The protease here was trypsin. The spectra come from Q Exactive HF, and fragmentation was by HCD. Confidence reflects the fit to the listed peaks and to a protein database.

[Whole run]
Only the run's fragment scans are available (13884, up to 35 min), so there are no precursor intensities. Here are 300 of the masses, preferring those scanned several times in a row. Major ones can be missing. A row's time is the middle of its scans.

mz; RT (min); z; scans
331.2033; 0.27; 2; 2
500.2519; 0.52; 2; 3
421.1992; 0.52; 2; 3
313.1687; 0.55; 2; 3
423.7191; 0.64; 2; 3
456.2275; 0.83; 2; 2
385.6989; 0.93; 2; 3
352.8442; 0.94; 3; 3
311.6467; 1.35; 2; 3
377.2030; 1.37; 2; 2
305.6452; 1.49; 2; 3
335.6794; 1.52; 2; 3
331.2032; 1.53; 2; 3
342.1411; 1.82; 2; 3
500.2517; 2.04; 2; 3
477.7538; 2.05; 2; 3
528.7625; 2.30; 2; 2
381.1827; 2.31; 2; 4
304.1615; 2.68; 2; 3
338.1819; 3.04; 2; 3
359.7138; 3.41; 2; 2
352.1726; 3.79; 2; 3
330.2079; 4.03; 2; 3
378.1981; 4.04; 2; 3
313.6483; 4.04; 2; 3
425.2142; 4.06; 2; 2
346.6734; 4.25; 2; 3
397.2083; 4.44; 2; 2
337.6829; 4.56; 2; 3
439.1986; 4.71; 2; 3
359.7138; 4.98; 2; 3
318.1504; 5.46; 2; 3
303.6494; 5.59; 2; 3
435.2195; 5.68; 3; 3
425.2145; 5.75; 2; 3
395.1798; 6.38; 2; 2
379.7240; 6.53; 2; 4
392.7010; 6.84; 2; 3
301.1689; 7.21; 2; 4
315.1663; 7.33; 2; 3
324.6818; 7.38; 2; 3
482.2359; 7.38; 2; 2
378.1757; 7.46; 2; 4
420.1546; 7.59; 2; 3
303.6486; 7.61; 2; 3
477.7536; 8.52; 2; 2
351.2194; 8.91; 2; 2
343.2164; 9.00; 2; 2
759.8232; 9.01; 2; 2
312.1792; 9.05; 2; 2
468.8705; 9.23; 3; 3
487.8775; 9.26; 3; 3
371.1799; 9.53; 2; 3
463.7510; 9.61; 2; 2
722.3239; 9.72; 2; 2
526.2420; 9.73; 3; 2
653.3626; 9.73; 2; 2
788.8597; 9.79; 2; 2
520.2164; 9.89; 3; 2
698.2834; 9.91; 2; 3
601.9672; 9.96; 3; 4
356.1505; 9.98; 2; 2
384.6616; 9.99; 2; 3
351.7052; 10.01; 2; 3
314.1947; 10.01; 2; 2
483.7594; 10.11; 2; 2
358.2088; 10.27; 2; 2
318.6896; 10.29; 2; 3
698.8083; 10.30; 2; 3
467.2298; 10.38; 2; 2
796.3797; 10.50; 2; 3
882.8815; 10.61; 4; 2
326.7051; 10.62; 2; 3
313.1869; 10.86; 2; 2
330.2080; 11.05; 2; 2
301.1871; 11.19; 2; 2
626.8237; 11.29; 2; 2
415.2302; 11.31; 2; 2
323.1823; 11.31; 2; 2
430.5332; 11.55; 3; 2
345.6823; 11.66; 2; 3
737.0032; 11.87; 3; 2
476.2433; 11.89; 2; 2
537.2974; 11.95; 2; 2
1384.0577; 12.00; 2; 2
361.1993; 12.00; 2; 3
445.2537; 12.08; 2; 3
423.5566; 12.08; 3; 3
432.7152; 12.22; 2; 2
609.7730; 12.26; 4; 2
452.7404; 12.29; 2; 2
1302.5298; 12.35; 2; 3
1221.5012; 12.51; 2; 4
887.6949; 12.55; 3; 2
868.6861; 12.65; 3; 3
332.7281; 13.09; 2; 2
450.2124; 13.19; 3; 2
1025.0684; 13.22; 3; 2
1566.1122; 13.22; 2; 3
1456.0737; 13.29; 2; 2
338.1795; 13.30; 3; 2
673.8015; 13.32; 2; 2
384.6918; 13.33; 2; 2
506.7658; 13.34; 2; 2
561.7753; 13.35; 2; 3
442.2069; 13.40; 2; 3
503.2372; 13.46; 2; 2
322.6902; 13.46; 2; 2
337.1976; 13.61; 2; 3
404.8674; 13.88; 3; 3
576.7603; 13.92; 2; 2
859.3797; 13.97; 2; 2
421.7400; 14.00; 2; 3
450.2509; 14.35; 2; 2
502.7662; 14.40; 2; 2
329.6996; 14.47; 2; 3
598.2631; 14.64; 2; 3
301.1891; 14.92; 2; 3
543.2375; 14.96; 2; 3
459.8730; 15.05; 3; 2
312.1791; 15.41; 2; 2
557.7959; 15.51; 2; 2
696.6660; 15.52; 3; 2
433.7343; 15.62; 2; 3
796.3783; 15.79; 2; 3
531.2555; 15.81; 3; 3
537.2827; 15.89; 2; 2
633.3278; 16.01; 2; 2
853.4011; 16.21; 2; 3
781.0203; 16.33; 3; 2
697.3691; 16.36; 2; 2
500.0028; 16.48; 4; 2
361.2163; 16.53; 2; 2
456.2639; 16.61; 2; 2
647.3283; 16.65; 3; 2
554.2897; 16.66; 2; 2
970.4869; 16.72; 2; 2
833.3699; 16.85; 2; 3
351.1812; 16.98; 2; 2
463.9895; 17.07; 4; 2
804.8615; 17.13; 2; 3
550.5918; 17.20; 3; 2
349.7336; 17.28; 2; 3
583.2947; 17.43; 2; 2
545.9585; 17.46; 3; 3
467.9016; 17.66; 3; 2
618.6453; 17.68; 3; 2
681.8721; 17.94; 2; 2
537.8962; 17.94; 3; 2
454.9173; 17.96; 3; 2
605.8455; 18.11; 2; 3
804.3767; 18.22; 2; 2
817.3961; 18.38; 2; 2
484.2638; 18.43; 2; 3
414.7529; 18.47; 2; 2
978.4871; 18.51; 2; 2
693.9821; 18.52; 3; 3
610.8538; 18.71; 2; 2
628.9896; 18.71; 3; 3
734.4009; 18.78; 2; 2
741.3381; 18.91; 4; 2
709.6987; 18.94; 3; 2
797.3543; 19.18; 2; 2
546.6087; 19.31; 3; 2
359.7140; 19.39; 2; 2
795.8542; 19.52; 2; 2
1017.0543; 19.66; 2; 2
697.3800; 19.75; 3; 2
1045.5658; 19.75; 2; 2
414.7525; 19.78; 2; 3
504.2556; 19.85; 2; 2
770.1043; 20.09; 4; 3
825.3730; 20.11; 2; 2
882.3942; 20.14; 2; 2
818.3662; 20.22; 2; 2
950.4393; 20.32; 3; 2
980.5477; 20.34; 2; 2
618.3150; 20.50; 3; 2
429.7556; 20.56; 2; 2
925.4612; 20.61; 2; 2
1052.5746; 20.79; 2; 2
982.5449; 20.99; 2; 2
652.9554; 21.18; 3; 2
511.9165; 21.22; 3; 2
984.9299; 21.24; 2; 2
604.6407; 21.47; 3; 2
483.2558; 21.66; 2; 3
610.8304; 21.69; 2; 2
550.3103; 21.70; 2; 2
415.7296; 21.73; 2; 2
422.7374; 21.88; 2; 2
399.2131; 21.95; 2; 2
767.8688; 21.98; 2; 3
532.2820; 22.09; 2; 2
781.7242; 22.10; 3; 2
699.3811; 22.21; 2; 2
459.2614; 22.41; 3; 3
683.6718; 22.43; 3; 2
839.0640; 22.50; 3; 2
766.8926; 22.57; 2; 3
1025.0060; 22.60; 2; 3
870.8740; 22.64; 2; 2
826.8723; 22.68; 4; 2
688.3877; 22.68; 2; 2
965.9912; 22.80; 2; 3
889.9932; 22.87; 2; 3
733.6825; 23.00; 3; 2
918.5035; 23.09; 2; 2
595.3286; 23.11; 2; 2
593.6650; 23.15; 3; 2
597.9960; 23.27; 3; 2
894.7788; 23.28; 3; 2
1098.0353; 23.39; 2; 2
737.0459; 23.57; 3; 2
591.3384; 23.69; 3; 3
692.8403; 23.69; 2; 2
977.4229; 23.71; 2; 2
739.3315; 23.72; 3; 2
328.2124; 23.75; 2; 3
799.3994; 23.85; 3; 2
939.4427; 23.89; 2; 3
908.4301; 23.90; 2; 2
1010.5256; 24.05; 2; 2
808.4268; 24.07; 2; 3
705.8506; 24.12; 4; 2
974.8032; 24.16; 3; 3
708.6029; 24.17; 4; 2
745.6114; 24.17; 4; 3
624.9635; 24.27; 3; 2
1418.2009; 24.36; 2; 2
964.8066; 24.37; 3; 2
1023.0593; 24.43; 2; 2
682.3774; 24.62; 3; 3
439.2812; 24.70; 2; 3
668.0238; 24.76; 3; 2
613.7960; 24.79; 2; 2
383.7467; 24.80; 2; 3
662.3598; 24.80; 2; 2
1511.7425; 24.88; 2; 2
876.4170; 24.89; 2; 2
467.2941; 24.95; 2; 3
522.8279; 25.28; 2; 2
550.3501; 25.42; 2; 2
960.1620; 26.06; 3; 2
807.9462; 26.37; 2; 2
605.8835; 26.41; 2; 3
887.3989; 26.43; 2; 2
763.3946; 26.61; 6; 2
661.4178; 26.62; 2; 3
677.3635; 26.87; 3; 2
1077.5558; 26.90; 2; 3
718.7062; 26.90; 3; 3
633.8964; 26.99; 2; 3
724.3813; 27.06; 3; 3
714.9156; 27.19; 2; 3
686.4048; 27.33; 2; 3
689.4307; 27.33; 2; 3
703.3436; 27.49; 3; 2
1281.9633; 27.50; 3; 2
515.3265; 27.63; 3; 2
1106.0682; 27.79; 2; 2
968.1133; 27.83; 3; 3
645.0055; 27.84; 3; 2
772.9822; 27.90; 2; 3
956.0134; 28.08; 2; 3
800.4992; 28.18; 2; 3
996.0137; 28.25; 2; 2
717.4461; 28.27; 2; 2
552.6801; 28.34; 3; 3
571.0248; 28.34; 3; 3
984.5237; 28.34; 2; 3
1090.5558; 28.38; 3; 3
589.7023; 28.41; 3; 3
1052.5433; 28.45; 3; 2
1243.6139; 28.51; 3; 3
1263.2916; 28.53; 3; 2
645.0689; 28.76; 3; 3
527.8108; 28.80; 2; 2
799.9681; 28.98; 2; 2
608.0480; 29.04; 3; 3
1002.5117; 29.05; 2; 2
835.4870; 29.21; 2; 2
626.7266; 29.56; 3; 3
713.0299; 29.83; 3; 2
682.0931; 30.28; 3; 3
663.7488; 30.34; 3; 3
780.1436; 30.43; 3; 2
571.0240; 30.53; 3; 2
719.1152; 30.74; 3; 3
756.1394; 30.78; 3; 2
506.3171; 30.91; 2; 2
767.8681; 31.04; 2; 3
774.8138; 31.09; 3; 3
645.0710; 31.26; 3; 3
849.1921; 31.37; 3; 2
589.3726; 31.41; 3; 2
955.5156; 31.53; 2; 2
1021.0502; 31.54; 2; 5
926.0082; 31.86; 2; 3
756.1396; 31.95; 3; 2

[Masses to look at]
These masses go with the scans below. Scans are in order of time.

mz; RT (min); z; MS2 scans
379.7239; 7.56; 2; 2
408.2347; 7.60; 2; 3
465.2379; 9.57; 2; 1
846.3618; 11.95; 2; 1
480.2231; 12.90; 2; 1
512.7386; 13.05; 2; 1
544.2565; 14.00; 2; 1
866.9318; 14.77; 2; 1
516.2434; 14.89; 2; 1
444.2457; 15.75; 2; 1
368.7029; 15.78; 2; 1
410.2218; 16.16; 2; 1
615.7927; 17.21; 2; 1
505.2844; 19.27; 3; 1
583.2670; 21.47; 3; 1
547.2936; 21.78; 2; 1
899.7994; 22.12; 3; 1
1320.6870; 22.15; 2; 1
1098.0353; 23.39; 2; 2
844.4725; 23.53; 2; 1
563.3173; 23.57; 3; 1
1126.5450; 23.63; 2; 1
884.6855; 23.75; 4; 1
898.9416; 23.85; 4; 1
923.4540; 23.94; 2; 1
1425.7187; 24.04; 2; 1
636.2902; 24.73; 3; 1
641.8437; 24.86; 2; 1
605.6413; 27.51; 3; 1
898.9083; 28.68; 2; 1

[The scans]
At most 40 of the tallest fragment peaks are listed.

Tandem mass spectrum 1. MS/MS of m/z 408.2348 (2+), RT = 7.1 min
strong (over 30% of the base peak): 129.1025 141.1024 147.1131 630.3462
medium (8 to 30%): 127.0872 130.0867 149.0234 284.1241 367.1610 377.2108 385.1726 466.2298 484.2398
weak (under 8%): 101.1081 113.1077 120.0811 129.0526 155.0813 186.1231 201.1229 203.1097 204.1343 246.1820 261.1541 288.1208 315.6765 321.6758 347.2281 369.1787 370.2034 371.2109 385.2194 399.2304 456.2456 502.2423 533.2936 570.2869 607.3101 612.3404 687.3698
Identified fragments: 630.3462 y6; 147.1131 y1; 129.1025 y1-H2O; 130.0867 y1-NH3; 284.1241 internal-PGE; 385.1726 internal-PGET; 484.2398 internal-PGETV; 533.2936 y5; 347.2281 y3; 570.2869 b5; 612.3404 y6-H2O; 246.1820 y2; 315.6765 y6^2+; 399.2304 parent-H2O^2+; 288.1208 internal-GET; 186.1231 b1; 101.1081 immonium K
Potential peptides:
1. [Carbamidomethyl]-KPGETVK	favoured, 70%
2. K[Carbamidomethyl]PGETVK	outside chance, 5%
3. anything else	outside chance, 25%
These differ only in where the modification sits.

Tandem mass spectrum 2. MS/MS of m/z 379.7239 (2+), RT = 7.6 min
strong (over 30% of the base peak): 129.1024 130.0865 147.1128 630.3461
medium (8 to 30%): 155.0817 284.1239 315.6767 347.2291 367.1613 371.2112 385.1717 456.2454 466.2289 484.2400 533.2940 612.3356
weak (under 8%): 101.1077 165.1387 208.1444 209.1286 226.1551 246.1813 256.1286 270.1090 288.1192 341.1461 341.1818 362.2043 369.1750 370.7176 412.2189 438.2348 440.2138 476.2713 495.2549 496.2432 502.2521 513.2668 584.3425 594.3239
Identified fragments: 630.3461 y6; 129.1024 y1-H2O; 147.1128 y1; 130.0865 y1-NH3; 284.1239 internal-PGE; 385.1717 internal-PGET; 315.6767 y6^2+; 533.2940 y5; 371.2112 parent-NH3^2+; 612.3356 b6; 155.0817 internal-PG; 484.2400 internal-PGETV; 347.2291 y3; 101.1077 a1; 513.2668 b5; 246.1813 y2; 288.1192 internal-GET; 412.2189 b4; 226.1551 b2; 209.1286 b2-NH3; 496.2432 b5-NH3; 584.3425 a6; 270.1090 internal-GET-H2O; 476.2713 y4; 370.7176 parent-H2O^2+; 594.3239 b6-H2O; 208.1444 b2-H2O; 495.2549 b5-H2O
Potential peptides:
1. KPGETVK	secure, 99%

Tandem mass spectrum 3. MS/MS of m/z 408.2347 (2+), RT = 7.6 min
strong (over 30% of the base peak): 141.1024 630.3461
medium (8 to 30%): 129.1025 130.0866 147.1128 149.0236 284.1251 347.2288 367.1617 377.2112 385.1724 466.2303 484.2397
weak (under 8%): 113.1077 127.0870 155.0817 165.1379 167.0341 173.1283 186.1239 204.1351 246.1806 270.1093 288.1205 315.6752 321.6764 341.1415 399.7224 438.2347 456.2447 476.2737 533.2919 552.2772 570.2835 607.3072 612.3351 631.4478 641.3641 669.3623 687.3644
Compared with scan 2, this peptide measures about 57.02 Da heavier. The peaks in common include that scan's y1, y2, y3, y4, y5, y6 and y6^2+. Moved by the same mass: scan 2's b5 to 570.2835, b6 to 669.3623.
Identified fragments: 630.3461 y6; 147.1128 y1; 129.1025 y1-H2O; 130.0866 y1-NH3; 385.1724 internal-PGET; 284.1251 internal-PGE; 484.2397 internal-PGETV; 347.2288 y3; 315.6752 y6^2+; 612.3351 y6-H2O; 186.1239 b1; 533.2919 y5; 246.1806 y2; 399.7224 parent-NH3^2+; 288.1205 internal-GET; 570.2835 b5; 669.3623 b6; 641.3641 a6; 552.2772 b5-H2O; 270.1093 internal-GET-H2O; 476.2737 y4
Potential peptides:
1. [Carbamidomethyl]-KPGETVK	favoured, 75%
2. K[Carbamidomethyl]PGETVK	outside chance, 15%
These differ only in where the modification sits.

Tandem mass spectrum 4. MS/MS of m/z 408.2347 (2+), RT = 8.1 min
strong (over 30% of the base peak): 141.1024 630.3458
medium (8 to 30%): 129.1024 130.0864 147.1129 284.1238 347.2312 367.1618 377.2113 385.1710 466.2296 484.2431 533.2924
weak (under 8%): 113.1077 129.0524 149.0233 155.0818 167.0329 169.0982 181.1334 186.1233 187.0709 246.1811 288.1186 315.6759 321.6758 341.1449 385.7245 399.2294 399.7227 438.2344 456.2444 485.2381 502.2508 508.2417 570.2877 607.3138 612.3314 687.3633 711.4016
Against scan 2, this peptide measures about 57.02 Da heavier. Shared peaks include that scan's y1, y2, y3, y5, y6 and y6^2+. Moved by the same mass: that scan's b5 to 570.2877.
Identified fragments: 630.3458 y6; 147.1129 y1; 130.0864 y1-NH3; 129.1024 y1-H2O; 284.1238 internal-PGE; 385.1710 internal-PGET; 533.2924 y5; 484.2431 internal-PGETV; 347.2312 y3; 612.3314 y6-H2O; 315.6759 y6^2+; 246.1811 y2; 186.1233 b1; 570.2877 b5; 288.1186 internal-GET; 399.7227 parent-NH3^2+; 399.2294 parent-H2O^2+
Potential peptides:
1. [Carbamidomethyl]-KPGETVK	favoured, 80%
2. K[Carbamidomethyl]PGETVK	outside chance, 10%
These differ only in where the modification sits.

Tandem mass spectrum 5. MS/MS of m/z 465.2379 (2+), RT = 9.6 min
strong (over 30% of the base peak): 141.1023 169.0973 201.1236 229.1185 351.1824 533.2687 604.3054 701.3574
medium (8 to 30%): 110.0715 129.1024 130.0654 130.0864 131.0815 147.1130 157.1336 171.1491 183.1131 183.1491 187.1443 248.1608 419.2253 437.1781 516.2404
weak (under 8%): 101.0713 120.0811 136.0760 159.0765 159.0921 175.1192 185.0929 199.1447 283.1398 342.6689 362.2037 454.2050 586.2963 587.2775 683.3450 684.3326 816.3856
Identified fragments: 351.1824 y7^2+; 604.3054 y6; 701.3574 y7; 201.1236 a2; 533.2687 y5; 141.1023 internal-PA-CO; 169.0973 internal-PA; 229.1185 b2; 129.1024 y1-H2O; 147.1130 y1; 419.2253 y4; 130.0864 y1-NH3; 248.1608 y2; 516.2404 y5-NH3; 684.3326 y7-NH3; 816.3856 y8; 283.1398 internal-PAN; 362.2037 y3; 587.2775 y6-NH3; 454.2050 internal-PANGN; 683.3450 y7-H2O; 342.6689 y7-NH3^2+; 586.2963 y6-H2O
Potential peptides:
1. IDPANGNTK	secure, 99%

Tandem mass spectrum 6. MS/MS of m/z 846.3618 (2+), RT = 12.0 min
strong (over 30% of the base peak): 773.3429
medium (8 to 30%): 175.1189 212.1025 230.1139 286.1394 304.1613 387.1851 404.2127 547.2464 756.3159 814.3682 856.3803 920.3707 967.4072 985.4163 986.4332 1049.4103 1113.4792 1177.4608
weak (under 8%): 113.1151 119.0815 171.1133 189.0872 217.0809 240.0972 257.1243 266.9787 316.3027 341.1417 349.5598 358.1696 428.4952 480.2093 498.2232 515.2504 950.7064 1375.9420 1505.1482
Identified fragments: 773.3429 y6; 304.1613 y2; 175.1189 y1; 920.3707 y7; 1049.4103 y8; 856.3803 y7-CH4SO; 985.4163 y8-CH4SO; 1113.4792 y9-CH4SO; 230.1139 internal-TQ; 814.3682 parent-CH4SO^2+; 286.1394 b3; 1177.4608 y9; 547.2464 y4; 387.1851 b4; 756.3159 y6-NH3; 212.1025 internal-TQ-H2O; 515.2504 b5; 171.1133 b2; 257.1243 internal-QQ; 358.1696 internal-TQQ; 498.2232 b5-NH3; 217.0809 internal-DT; 189.0872 internal-DT-CO
Potential peptides:
1. LGDTQQEM[Oxidation]PENEER	secure, 99%

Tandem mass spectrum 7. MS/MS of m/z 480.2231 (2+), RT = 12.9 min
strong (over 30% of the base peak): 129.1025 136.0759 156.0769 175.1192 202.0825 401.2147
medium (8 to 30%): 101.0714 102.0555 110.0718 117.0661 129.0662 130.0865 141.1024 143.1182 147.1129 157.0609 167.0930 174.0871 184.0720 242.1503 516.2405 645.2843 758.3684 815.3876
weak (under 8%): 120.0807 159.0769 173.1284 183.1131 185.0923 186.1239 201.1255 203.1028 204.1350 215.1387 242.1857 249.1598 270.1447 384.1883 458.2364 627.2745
Identified fragments: 401.2147 y3; 175.1192 y1; 202.0825 b2; 184.0720 b2-H2O; 117.0661 a1; 645.2843 y5; 758.3684 y6; 516.2405 y4; 815.3876 y7; 102.0555 immonium E; 174.0871 a2; 384.1883 y3-NH3; 627.2745 y5-H2O
Potential peptides:
1. [Carbamidomethyl]-SGLEDPER	probable, 90%

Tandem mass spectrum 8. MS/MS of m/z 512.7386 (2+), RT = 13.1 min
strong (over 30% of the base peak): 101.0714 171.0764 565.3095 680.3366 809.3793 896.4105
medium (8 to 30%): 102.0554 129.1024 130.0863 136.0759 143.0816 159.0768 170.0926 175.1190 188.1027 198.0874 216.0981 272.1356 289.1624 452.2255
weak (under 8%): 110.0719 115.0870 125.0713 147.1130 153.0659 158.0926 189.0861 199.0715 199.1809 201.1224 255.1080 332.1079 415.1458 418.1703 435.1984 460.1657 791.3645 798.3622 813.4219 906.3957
Identified fragments: 101.0714 a1; 565.3095 y4; 680.3366 y5; 896.4105 y7; 809.3793 y6; 175.1190 y1; 452.2255 y3; 136.0759 immonium Y; 272.1356 y2-NH3; 216.0981 b2; 102.0554 immonium E; 188.1027 a2; 198.0874 b2-H2O; 289.1624 y2; 791.3645 y6-H2O; 435.1984 y3-NH3; 158.0926 y1-NH3; 332.1079 internal-SED; 460.1657 b4
Potential peptides:
1. [Carbamidomethyl]-ASEDIYNR	probable, 85%
2. anything else	outside chance, 15%

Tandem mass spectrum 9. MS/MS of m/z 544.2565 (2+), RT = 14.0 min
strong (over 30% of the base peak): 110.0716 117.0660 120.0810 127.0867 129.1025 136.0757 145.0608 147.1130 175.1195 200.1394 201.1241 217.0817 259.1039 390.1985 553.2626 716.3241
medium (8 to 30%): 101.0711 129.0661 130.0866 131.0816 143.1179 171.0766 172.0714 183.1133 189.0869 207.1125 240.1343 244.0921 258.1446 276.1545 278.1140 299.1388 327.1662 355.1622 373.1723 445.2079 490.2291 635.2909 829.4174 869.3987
Identified fragments: 259.1039 b3; 716.3241 y5; 129.1025 y1-H2O; 553.2626 y4; 136.0757 immonium Y; 145.0608 b2; 147.1130 y1; 390.1985 y3; 117.0660 a2; 130.0866 y1-NH3; 258.1446 y2-H2O; 276.1545 y2; 373.1723 y3-NH3; 829.4174 y6; 172.0714 internal-GN; 278.1140 internal-YN; 244.0921 internal-NE; 355.1622 b4-NH3
Potential peptides:
1. SGNLYYNEK	favoured, 75%
2. anything else	outside chance, 25%

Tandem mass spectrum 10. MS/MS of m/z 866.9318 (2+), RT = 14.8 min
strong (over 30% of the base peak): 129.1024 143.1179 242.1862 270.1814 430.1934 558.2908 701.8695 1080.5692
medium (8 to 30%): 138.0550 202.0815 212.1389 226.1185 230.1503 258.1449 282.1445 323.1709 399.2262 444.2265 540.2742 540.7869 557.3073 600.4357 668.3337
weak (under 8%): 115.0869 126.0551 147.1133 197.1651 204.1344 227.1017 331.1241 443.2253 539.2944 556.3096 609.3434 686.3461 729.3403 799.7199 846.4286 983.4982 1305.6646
Identified fragments: 701.8695 y14^2+; 1080.5692 y11; 129.1024 y1-H2O; 557.3073 y6; 323.1709 internal-PPQ; 258.1449 y3-NH3; 540.7869 y11^2+; 202.0815 b2; 540.2742 y6-NH3; 668.3337 y7-H2O; 443.2253 y5-NH3; 686.3461 y7; 204.1344 y2; 331.1241 b3; 147.1133 y1; 1305.6646 y13
Potential peptides:
1. SNEPPQPPVTEPANAGK	secure, 99%

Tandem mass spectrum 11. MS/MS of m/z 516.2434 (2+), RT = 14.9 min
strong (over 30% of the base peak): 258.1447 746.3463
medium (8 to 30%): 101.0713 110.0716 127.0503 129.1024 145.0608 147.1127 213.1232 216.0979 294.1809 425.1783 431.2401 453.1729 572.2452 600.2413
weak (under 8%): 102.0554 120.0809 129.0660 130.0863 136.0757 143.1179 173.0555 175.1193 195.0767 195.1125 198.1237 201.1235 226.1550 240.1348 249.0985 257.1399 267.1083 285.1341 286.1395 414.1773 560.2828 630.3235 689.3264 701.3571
Identified fragments: 258.1447 a2; 746.3463 y6; 110.0716 immonium H; 129.1024 y1-H2O; 145.0608 a1; 453.1729 internal-GEEH; 147.1127 y1; 294.1809 y2; 431.2401 y3; 560.2828 y4; 286.1395 b2; 267.1083 internal-EH; 130.0863 y1-NH3; 173.0555 b1; 285.1341 internal-HF; 120.0809 immonium F; 102.0554 immonium E; 689.3264 y5; 414.1773 internal-EHF; 249.0985 internal-EH-H2O; 257.1399 internal-HF-CO
Potential peptides:
1. [Carbamidomethyl]-DLGEEHFK	favoured, 70%
2. D[Carbamidomethyl]LGEEHFK	outside chance, 15%
These differ only in where the modification sits.

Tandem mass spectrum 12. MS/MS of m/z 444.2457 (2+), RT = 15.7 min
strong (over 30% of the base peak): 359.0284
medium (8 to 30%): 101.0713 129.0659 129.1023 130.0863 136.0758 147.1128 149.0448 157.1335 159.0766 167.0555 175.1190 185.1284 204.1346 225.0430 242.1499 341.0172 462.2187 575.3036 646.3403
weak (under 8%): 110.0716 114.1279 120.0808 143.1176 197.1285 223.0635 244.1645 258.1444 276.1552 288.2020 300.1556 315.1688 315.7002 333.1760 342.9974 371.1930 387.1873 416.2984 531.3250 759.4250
Identified fragments: 646.3403 y5; 575.3036 y4; 101.0713 a2; 129.1023 y1-H2O; 242.1499 b3; 147.1128 y1; 462.2187 y3; 129.0659 b2; 130.0863 y1-NH3; 276.1552 y2; 371.1930 internal-ALE[Carbamidomethyl]; 258.1444 y2-H2O; 759.4250 y6
Potential peptides:
1. GALALE[Carbamidomethyl]EK	uncertain, 50%
2. GALALEE[Carbamidomethyl]K	outside chance, 25%
3. anything else	outside chance, 25%
These differ only in where the modification sits.

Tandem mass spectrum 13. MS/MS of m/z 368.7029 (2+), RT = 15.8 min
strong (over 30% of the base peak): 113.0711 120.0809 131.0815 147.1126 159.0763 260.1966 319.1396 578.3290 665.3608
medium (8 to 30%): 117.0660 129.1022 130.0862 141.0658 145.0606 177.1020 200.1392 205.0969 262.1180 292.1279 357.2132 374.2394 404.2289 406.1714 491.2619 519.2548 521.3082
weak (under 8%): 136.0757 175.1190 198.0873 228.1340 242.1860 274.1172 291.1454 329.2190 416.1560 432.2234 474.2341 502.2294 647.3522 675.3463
Identified fragments: 131.0815 a2; 578.3290 y5; 665.3608 y6; 120.0809 immonium F; 319.1396 internal-GFN; 159.0763 b2; 147.1126 y1; 260.1966 y2; 262.1180 internal-FN; 406.1714 internal-SGFN; 374.2394 y3; 205.0969 internal-GF; 129.1022 y1-H2O; 200.1392 internal-NI-CO; 177.1020 internal-GF-CO; 521.3082 y4; 130.0862 y1-NH3; 357.2132 y3-NH3; 292.1279 internal-SGF; 145.0606 internal-SG; 141.0658 b2-H2O; 117.0660 internal-SG-CO; 432.2234 internal-GFNI; 198.0873 b3-H2O; 228.1340 internal-NI; 242.1860 y2-H2O; 274.1172 internal-SGF-H2O; 647.3522 y6-H2O
Potential peptides:
1. ASGFNIK	secure, 99%

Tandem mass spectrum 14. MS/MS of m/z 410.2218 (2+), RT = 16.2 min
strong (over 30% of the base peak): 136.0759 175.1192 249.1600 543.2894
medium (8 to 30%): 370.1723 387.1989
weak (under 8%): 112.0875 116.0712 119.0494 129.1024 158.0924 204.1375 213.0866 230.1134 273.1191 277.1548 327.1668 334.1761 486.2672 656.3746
Identified fragments: 136.0759 immonium Y; 543.2894 y5; 249.1600 a2; 175.1192 y1; 370.1723 y3-NH3; 387.1989 y3; 656.3746 y6; 277.1548 b2; 334.1761 b3; 213.0866 internal-PD; 158.0924 y1-NH3; 486.2672 y4; 273.1191 y2-NH3; 112.0875 immonium R-NH3
Potential peptides:
1. YIGVPDR	secure, 99%

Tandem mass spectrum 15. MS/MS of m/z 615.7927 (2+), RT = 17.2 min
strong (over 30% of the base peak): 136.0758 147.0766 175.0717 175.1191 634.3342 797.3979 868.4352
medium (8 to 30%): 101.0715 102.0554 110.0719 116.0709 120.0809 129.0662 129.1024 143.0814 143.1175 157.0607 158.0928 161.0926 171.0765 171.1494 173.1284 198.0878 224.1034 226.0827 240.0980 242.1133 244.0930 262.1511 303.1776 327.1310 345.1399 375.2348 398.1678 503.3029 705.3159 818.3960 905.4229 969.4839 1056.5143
Identified fragments: 797.3979 y6; 868.4352 y7; 634.3342 y5; 175.1191 y1; 175.0717 b2; 147.0766 a2; 136.0758 immonium Y; 969.4839 y8; 244.0930 b3-H2O; 101.0715 immonium Q; 1056.5143 y9; 262.1511 y2; 157.0607 b2-H2O; 375.2348 y3; 345.1399 b4-H2O; 158.0928 y1-NH3
Potential peptides:
1. SSSTAYMQLSR	secure, 99%

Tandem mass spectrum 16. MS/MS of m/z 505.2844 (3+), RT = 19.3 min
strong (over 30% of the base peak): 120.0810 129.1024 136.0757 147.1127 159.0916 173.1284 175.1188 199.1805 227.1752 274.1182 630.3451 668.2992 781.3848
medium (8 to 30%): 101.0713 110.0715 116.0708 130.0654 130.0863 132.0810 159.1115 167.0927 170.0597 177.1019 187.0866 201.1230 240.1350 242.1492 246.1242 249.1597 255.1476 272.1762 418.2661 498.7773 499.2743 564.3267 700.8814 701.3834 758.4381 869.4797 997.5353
Identified fragments: 159.0916 immonium W; 129.1024 y1-H2O; 630.3451 y6; 173.1284 a2; 147.1127 y1; 130.0863 y1-NH3; 201.1230 b2; 564.3267 y10^2+; 101.0713 immonium Q; 499.2743 y9-H2O^2+ iso1; 418.2661 y4; 498.7773 y9-H2O^2+; 701.3834 y12^2+ iso1; 758.4381 y7; 997.5353 y9-NH3; 700.8814 y12^2+; 869.4797 y8-NH3
Potential peptides:
1. LSWLQQKPDGTIK	secure, 99%

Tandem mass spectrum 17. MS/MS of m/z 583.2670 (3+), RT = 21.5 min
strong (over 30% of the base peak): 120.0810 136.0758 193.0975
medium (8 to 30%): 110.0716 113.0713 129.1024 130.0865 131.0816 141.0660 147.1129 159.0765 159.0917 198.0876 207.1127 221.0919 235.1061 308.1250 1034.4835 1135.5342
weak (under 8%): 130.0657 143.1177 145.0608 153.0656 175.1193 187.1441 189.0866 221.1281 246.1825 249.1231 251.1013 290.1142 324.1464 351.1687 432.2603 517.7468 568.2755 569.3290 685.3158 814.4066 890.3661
Identified fragments: 136.0758 immonium Y; 120.0810 immonium F; 193.0975 internal-GY-CO; 207.1127 internal-SF-CO; 131.0816 a2; 147.1129 y1; 159.0765 b2; 110.0716 immonium H; 159.0917 immonium W; 129.1024 y1-H2O; 198.0876 b3-H2O; 130.0865 y1-NH3; 1034.4835 y8; 1135.5342 y9; 141.0660 b2-H2O; 308.1250 internal-SGY; 221.0919 internal-GY; 235.1061 internal-SF; 432.2603 y3; 290.1142 internal-SGY-H2O; 568.2755 y9^2+; 249.1231 internal-FT; 246.1825 y2; 221.1281 internal-FT-CO; 685.3158 y11^2+; 517.7468 y8^2+; 145.0608 internal-SG; 251.1013 internal-YS
Potential peptides:
1. ASGYSFTGHNMYWVK	secure, 99%

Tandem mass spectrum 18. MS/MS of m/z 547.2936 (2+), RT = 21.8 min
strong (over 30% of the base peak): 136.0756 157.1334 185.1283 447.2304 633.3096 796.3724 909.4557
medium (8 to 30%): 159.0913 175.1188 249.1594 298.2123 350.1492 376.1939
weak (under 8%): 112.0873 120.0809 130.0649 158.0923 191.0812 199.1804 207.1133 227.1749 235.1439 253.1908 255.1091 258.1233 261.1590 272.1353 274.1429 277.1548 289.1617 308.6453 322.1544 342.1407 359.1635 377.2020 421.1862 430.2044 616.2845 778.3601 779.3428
Identified fragments: 796.3724 y6; 633.3096 y5; 185.1283 b2; 157.1334 a2; 447.2304 y4; 909.4557 y7; 136.0756 immonium Y; 249.1594 internal-IY-CO; 298.2123 b3; 175.1188 y1; 376.1939 y3; 159.0913 immonium W; 350.1492 internal-YW; 277.1548 internal-IY; 322.1544 internal-YW-CO; 616.2845 y5-NH3; 272.1353 y2-NH3; 359.1635 y3-NH3; 779.3428 y6-NH3; 199.1804 internal-LI-CO; 158.0923 y1-NH3; 289.1617 y2; 421.1862 internal-YWA; 430.2044 y4-NH3; 308.6453 y5-NH3^2+; 112.0873 immonium R-NH3; 227.1749 internal-LI; 258.1233 internal-WA; 778.3601 y6-H2O
Potential peptides:
1. ALIYWASNR	favoured, 75%
2. anything else	outside chance, 25%

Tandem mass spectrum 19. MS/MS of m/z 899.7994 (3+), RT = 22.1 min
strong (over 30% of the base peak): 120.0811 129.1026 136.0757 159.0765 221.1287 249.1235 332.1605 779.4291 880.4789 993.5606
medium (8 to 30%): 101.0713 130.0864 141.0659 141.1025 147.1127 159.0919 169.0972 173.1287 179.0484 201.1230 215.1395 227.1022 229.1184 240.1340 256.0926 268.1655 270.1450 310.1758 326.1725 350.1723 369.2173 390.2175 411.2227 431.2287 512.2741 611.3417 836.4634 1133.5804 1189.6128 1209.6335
Identified fragments: 221.1287 a2; 779.4291 y7; 880.4789 y8; 249.1235 b2; 129.1026 y1-H2O; 159.0765 internal-AS; 120.0811 immonium F; 332.1605 b3-H2O; 993.5606 y9; 136.0757 immonium Y; 512.2741 y4; 169.0972 internal-PA; 431.2287 b4-H2O; 350.1723 b3; 411.2227 y3; 173.1287 internal-TV-CO; 268.1655 internal-PAV; 147.1127 y1; 227.1022 internal-PE; 201.1230 internal-TV; 611.3417 y5; 1189.6128 b10; 326.1725 internal-PEV; 215.1395 internal-LT; 1209.6335 y11; 270.1450 internal-TPA; 310.1758 y2; 141.1025 internal-PA-CO; 141.0659 internal-AS-H2O; 390.2175 y7^2+; 130.0864 y1-NH3; 229.1184 internal-EV
Potential peptides:
1. TFTVTE[Carbamidomethyl]KPEVIDASELTPAVTTYK	outside chance, 30%
2. TFTVTEKPE[Carbamidomethyl]VIDASELTPAVTTYK	outside chance, 25%
3. TFTVTEK[Carbamidomethyl]PEVIDASELTPAVTTYK	outside chance, 15%
4. anything else	outside chance, 30%
These differ only in where the modification sits.

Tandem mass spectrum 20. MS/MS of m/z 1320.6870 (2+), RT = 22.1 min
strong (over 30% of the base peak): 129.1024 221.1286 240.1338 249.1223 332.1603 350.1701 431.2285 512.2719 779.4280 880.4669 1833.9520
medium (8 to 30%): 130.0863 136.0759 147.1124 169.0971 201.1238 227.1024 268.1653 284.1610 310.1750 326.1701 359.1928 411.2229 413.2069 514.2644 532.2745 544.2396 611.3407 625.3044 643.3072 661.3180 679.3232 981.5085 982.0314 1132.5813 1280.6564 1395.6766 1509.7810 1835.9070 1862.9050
Identified fragments: 779.4280 y7; 129.1024 y1-H2O; 1833.9520 y17; 512.2719 y4; 332.1603 b3-H2O; 431.2285 b4-H2O; 350.1701 b3; 249.1223 b2; 880.4669 y8; 221.1286 a2; 169.0971 internal-PA; 310.1750 y2; 359.1928 internal-TEK; 201.1238 internal-TV; 411.2229 y3; 661.3180 b6-H2O; 1280.6564 y12; 268.1653 internal-PAV; 532.2745 b5-H2O; 1395.6766 y13; 326.1701 internal-PEV; 981.5085 y18^2+; 611.3407 y5; 227.1024 internal-PE; 679.3232 b6; 1132.5813 b10; 147.1124 y1; 136.0759 immonium Y; 130.0863 y1-NH3
Potential peptides:
1. TFTVTEKPEVIDASELTPAVTTYK	secure, 99%

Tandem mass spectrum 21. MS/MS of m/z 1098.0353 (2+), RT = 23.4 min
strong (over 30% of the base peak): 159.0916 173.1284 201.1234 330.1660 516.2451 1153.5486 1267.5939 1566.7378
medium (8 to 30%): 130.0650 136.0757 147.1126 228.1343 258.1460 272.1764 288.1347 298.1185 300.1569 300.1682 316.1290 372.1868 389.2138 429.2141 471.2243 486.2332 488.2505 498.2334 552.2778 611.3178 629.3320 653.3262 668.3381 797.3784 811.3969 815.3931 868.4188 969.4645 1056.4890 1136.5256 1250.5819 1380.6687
Identified fragments: 1153.5486 y11; 330.1660 b3; 201.1234 b2; 159.0916 immonium W; 516.2451 b4; 173.1284 a2; 1267.5939 y12; 1566.7378 y15; 868.4188 y8; 316.1290 internal-EW; 389.2138 y3; 272.1764 internal-WI-CO; 488.2505 a4; 969.4645 y9; 1380.6687 y13; 653.3262 y5; 552.2778 y4; 498.2334 b4-H2O; 629.3320 b5; 1136.5256 y11-NH3; 815.3931 b7; 298.1185 internal-EW-H2O; 288.1347 internal-EW-CO; 811.3969 y7; 258.1460 y2-NH3; 1056.4890 y10; 797.3784 b7-H2O; 300.1569 internal-IGE; 300.1682 internal-WI; 228.1343 internal-IN; 486.2332 internal-EWIG; 429.2141 internal-LEW; 668.3381 b6-H2O; 611.3178 b5-H2O; 372.1868 y3-NH3; 147.1126 y1; 136.0757 immonium Y
Potential peptides:
1. SLEWIGEINPSTGGTTYNQK	secure, 99%

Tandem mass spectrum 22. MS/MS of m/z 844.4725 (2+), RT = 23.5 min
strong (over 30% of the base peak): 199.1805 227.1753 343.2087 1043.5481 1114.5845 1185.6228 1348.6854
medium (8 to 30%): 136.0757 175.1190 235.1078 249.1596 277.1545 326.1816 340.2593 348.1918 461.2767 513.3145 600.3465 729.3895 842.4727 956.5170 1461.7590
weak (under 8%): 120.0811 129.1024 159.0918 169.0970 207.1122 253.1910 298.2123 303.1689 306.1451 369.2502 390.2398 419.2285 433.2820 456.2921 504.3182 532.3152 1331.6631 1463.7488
Identified fragments: 227.1753 b2; 343.2087 y3; 199.1805 a2; 1114.5845 y11; 1185.6228 y12; 1043.5481 y10; 1348.6854 y13; 136.0757 immonium Y; 600.3465 y6; 175.1190 y1; 348.1918 internal-IYA; 729.3895 y7; 340.2593 b3; 277.1545 internal-IY; 235.1078 internal-YA; 249.1596 internal-IY-CO; 956.5170 y9; 326.1816 y3-NH3; 461.2767 internal-LIYA; 842.4727 y8; 513.3145 y5; 1461.7590 y14; 419.2285 internal-IYAA; 390.2398 internal-LIY; 207.1122 internal-YA-CO; 306.1451 internal-YAA; 1331.6631 y13-NH3; 456.2921 y4; 169.0970 internal-PA
Potential peptides:
1. LLIYAASNLESGIPAR	secure, 99%

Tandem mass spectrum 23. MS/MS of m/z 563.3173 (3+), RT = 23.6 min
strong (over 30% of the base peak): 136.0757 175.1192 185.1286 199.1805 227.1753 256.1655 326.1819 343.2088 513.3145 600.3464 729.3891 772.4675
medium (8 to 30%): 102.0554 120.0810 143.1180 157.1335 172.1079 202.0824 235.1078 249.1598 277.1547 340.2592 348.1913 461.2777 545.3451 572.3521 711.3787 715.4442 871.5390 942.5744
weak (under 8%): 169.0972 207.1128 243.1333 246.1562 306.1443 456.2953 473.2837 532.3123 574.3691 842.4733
The same neutral mass as scan 22, at another charge and at about the same time. Recurring here: that scan's b3, y1, y3, y4, y5, y6, y7 and y8.
Identified fragments: 600.3464 y6; 199.1805 a2; 343.2088 y3; 227.1753 b2; 729.3891 y7; 175.1192 y1; 513.3145 y5; 326.1819 y3-NH3; 136.0757 immonium Y; 102.0554 immonium E; 235.1078 internal-YA; 348.1913 internal-IYA; 340.2592 b3; 277.1547 internal-IY; 711.3787 y7-H2O; 249.1598 internal-IY-CO; 172.1079 y3^2+; 461.2777 internal-LIYA; 202.0824 internal-SN; 207.1128 internal-YA-CO; 456.2953 y4; 246.1562 y2; 306.1443 internal-YAA; 842.4733 y8; 243.1333 internal-LE; 169.0972 internal-PA
Potential peptides:
1. LLIYAASNLESGIPAR	secure, 99%

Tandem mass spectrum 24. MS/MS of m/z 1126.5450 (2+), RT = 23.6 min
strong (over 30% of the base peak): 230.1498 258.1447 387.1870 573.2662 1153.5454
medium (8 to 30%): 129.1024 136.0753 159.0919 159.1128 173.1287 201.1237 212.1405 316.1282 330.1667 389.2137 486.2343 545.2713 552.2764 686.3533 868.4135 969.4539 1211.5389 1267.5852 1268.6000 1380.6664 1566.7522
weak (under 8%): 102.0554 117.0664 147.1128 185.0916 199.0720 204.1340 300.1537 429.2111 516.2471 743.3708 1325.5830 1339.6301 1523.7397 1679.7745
Compared with scan 21, this peptide measures about 57.02 Da heavier. The peaks in common include scan 21's y1, y3, y4, y8, y9, y11, y12 and y13. Shifted by that mass: scan 21's b2 to 258.1447, b3 to 387.1870, b4 to 573.2662, b5 to 686.3533.
Identified fragments: 387.1870 b3; 258.1447 b2; 230.1498 a2; 573.2662 b4; 1153.5454 y11; 159.0919 immonium W; 686.3533 b5; 316.1282 internal-EW; 1267.5852 y12; 136.0753 immonium Y; 868.4135 y8; 129.1024 y1-H2O; 486.2343 internal-EWIG; 969.4539 y9; 389.2137 y3; 552.2764 y4; 1380.6664 y13; 545.2713 a4; 102.0554 immonium E; 300.1537 internal-IGE; 429.2111 internal-LEW; 743.3708 b6; 117.0664 a1; 147.1128 y1; 185.0916 internal-PS
Potential peptides:
1. [Carbamidomethyl]-SLEWIGEINPSTGGTTYNQK	uncertain, 55%
2. SLE[Carbamidomethyl]WIGEINPSTGGTTYNQK	outside chance, 15%
3. anything else	outside chance, 30%
These differ only in where the modification sits.

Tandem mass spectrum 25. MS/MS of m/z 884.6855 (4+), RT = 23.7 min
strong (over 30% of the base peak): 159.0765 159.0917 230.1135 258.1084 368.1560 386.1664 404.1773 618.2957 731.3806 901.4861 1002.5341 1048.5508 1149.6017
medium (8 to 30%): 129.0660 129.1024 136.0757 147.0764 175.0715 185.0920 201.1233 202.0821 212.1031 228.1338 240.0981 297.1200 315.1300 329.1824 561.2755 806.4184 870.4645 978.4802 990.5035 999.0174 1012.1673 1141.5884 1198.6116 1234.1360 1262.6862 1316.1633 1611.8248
Identified fragments: 618.2957 y6; 230.1135 internal-TGA; 731.3806 y7; 1002.5341 y10; 1149.6017 y11; 386.1664 b5-H2O; 901.4861 y9; 159.0765 internal-TG; 159.0917 immonium W; 404.1773 b5; 258.1084 b3-H2O; 1048.5508 y19^2+; 212.1031 internal-TGA-H2O; 1234.1360 y22^2+; 136.0757 immonium Y; 315.1300 b4-H2O; 1198.6116 y21^2+; 129.0660 internal-GA; 990.5035 y18-NH3^2+; 147.0764 a2; 1611.8248 y15; 806.4184 y15^2+; 1141.5884 y20^2+; 175.0715 b2; 561.2755 y5; 329.1824 internal-TGAV; 202.0821 internal-SN; 870.4645 y16^2+; 1262.6862 y12; 201.1233 internal-VT; 999.0174 y18^2+; 228.1338 internal-VQ
Potential peptides:
1. SSTGAVTTSNYANWVQEKPDHLFTGLIGGTNNR	secure, 99%

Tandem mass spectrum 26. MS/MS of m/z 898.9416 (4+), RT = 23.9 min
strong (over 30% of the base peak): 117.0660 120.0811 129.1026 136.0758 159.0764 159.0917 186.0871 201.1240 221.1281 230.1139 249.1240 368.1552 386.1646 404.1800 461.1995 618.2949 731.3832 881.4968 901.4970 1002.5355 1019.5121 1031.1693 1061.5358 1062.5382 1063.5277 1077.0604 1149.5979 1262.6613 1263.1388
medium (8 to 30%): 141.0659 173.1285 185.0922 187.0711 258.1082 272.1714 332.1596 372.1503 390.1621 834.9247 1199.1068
Identified fragments: 618.2949 y6; 136.0758 immonium Y; 159.0764 internal-TG; 159.0917 immonium W; 230.1139 internal-TGA; 1149.5979 y11; 221.1281 internal-FT-CO; 1002.5355 y10; 186.0871 internal-AN; 1262.6613 y12; 731.3832 y7; 901.4970 y9; 120.0811 immonium F; 249.1240 internal-FT; 201.1240 internal-VT; 386.1646 b5-H2O; 1077.0604 y19^2+; 404.1800 b5; 258.1082 b3-H2O; 141.0659 internal-TG-H2O; 173.1285 internal-VT-CO; 834.9247 y15^2+
Potential peptides:
1. SSTGAVTTSNYANWVQEKPDH[Carbamidomethyl]LFTGLIGGTNNR	outside chance, 30%
2. SSTGAVTTSNYANWVQEKPD[Carbamidomethyl]HLFTGLIGGTNNR	outside chance, 5%
3. anything else	favoured, 65%
These differ only in where the modification sits.

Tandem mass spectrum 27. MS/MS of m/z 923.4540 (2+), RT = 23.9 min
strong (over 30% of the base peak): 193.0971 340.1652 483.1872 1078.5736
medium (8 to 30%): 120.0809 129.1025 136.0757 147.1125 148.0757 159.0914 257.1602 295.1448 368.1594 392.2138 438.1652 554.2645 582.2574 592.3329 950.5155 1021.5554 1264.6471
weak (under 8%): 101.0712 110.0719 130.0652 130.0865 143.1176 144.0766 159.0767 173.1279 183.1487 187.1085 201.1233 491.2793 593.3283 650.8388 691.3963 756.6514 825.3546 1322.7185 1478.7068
Identified fragments: 193.0971 a2; 483.1872 b4; 340.1652 a3; 1078.5736 y12; 136.0757 immonium Y; 1264.6471 y13; 159.0914 immonium W; 392.2138 y4; 368.1594 b3; 120.0809 immonium F; 592.3329 y6; 950.5155 y10; 554.2645 a5; 129.1025 y1-H2O; 582.2574 b5; 147.1125 y1; 1021.5554 y11; 825.3546 b7; 130.0865 y1-NH3; 691.3963 y7; 159.0767 internal-GT; 491.2793 y5; 187.1085 internal-VS; 201.1233 y2-NH3
Potential peptides:
1. GYFDVWGAGTTVTVSSAK	secure, 99%

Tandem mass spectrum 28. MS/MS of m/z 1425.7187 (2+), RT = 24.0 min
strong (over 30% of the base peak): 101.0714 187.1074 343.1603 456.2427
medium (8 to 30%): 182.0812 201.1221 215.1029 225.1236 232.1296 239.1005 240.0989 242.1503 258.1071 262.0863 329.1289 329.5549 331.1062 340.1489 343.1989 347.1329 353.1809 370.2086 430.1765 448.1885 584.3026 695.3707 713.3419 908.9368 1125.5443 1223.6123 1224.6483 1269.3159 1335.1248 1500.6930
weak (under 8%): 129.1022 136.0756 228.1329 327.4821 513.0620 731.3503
Identified fragments: 343.1603 b3; 101.0714 immonium Q; 187.1074 a2; 456.2427 b4; 713.3419 b6; 242.1503 internal-QL; 340.1489 y3; 215.1029 b2; 182.0812 y1; 258.1071 internal-QE; 201.1221 internal-SL; 1223.6123 b12; 262.0863 internal-TC[Carbamidomethyl]; 239.1005 y2; 1125.5443 y22-NH3^2+; 584.3026 b5; 240.0989 internal-QE-H2O; 370.2086 internal-QLQ; 228.1329 internal-VQ; 136.0756 immonium Y
Potential peptides:
1. DVQLQESGPGLVKPSQSLSLTC[Carbamidomethyl]SVTGY	probable, 90%

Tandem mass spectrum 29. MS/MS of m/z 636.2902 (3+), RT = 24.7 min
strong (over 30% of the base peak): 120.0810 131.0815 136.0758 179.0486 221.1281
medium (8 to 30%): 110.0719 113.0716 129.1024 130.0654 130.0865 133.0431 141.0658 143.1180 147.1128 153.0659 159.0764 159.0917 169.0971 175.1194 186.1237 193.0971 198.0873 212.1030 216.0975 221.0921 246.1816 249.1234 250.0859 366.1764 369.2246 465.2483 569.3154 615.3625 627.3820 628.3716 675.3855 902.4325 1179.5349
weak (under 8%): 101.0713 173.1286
Identified fragments: 136.0758 immonium Y; 120.0810 immonium F; 131.0815 a2; 221.1281 internal-TF-CO; 193.0971 internal-GY-CO; 159.0917 immonium W; 147.1128 y1; 159.0764 b2; 198.0873 b3-H2O; 249.1234 internal-TF; 129.1024 y1-H2O; 130.0865 y1-NH3; 110.0719 immonium H; 569.3154 y4; 902.4325 y6; 221.0921 internal-GY; 141.0658 b2-H2O; 216.0975 b3; 246.1816 y2; 1179.5349 y8
Potential peptides:
1. ASGYTFTNYWM[Oxidation]HWVK	secure, 98%

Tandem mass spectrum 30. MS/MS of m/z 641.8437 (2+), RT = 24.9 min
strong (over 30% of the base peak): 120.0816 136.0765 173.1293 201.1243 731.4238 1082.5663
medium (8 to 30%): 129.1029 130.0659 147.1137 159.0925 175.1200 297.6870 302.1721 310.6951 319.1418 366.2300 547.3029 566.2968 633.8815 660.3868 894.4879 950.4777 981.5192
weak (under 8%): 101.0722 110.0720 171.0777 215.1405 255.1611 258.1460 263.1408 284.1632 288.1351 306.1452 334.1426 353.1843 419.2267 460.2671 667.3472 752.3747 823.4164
Identified fragments: 173.1293 a2; 201.1243 b2; 136.0765 immonium Y; 731.4238 y6; 1082.5663 y9; 660.3868 y5; 981.5192 y8; 175.1200 y1; 894.4879 y7; 547.3029 y4; 159.0925 immonium W; 302.1721 b3; 823.4164 b8; 460.2671 y3; 215.1405 internal-LT; 284.1632 b3-H2O
Potential peptides:
1. SLTSYAISWVR	secure, 99%

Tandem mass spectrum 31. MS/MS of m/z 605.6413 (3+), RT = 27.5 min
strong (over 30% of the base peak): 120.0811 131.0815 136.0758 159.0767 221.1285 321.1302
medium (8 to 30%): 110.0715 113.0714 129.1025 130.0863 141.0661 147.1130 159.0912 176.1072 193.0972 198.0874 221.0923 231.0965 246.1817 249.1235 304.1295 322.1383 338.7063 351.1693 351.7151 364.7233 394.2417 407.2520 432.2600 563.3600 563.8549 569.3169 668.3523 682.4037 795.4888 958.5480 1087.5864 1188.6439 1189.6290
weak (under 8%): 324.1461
Identified fragments: 136.0758 immonium Y; 131.0815 a2; 120.0811 immonium F; 221.1285 internal-TF-CO; 159.0767 b2; 193.0972 internal-GY-CO; 569.3169 y4; 249.1235 internal-TF; 198.0874 b3-H2O; 147.1130 y1; 958.5480 y7; 432.2600 y3; 1188.6439 y9; 322.1383 internal-GYT; 110.0715 immonium H; 682.4037 y5; 141.0661 b2-H2O; 795.4888 y6; 130.0863 y1-NH3; 129.1025 y1-H2O; 221.0923 internal-GY; 159.0912 immonium W; 304.1295 internal-GYT-H2O; 1087.5864 y8; 231.0965 internal-TE; 668.3523 y10^2+; 246.1817 y2; 324.1461 internal-HW
Potential peptides:
1. ASGYTFTEYIIHWVK	secure, 99%

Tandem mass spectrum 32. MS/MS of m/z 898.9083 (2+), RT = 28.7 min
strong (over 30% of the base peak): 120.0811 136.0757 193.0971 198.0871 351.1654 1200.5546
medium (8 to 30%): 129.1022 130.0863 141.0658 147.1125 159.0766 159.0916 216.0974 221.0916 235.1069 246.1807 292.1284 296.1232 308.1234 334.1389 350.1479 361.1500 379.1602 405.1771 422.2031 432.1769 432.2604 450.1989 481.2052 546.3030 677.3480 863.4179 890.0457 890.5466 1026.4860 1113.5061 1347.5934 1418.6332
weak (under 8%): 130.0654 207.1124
Identified fragments: 136.0757 immonium Y; 193.0971 internal-GY-CO; 351.1654 a4; 1200.5546 y9; 198.0871 b3-H2O; 120.0811 immonium F; 159.0916 immonium W; 546.3030 y4; 221.0916 internal-GY; 379.1602 b4; 308.1234 internal-SGY; 1418.6332 y11; 1113.5061 y8; 677.3480 y5; 863.4179 y6; 292.1284 internal-GYA; 129.1022 y1-H2O; 432.2604 y3; 147.1125 y1; 159.0766 b2; 361.1500 b4-H2O; 216.0974 b3; 1347.5934 y10; 235.1069 internal-YA; 422.2031 a5; 246.1807 y2; 141.0658 b2-H2O; 1026.4860 y7; 130.0863 y1-NH3; 450.1989 b5; 350.1479 internal-YW; 207.1124 internal-YA-CO
Potential peptides:
1. ASGYAFSSYWMNWVK	secure, 99%

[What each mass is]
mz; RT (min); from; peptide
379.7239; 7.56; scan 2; KPGETVK
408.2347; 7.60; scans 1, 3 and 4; [Carbamidomethyl]-KPGETVK (site uncertain)
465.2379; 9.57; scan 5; IDPANGNTK
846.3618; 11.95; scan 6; LGDTQQEM[Oxidation]PENEER
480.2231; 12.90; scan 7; [Carbamidomethyl]-SGLEDPER
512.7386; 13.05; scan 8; [Carbamidomethyl]-ASEDIYNR
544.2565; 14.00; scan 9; SGNLYYNEK (uncertain)
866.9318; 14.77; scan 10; SNEPPQPPVTEPANAGK
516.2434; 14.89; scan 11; [Carbamidomethyl]-DLGEEHFK (site uncertain)
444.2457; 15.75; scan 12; GALALE[Carbamidomethyl]EK (only a guess)
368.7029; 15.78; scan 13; ASGFNIK
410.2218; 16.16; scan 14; YIGVPDR
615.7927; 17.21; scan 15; SSSTAYMQLSR
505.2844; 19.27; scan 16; LSWLQQKPDGTIK
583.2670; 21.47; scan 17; ASGYSFTGHNMYWVK
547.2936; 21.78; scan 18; ALIYWASNR (uncertain)
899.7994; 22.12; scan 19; TFTVTE[Carbamidomethyl]KPEVIDASELTPAVTTYK (only a guess)
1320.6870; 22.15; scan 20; TFTVTEKPEVIDASELTPAVTTYK
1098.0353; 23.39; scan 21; SLEWIGEINPSTGGTTYNQK
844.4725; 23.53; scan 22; LLIYAASNLESGIPAR
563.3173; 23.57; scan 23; LLIYAASNLESGIPAR
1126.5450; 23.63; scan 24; [Carbamidomethyl]-SLEWIGEINPSTGGTTYNQK (uncertain)
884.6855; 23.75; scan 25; SSTGAVTTSNYANWVQEKPDHLFTGLIGGTNNR
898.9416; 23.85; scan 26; SSTGAVTTSNYANWVQEKPDH[Carbamidomethyl]LFTGLIGGTNNR (only a guess)
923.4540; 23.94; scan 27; GYFDVWGAGTTVTVSSAK
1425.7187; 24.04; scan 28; DVQLQESGPGLVKPSQSLSLTC[Carbamidomethyl]SVTGY
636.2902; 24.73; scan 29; ASGYTFTNYWM[Oxidation]HWVK
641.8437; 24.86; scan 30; SLTSYAISWVR
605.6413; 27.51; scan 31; ASGYTFTEYIIHWVK
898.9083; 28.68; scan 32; ASGYAFSSYWMNWVK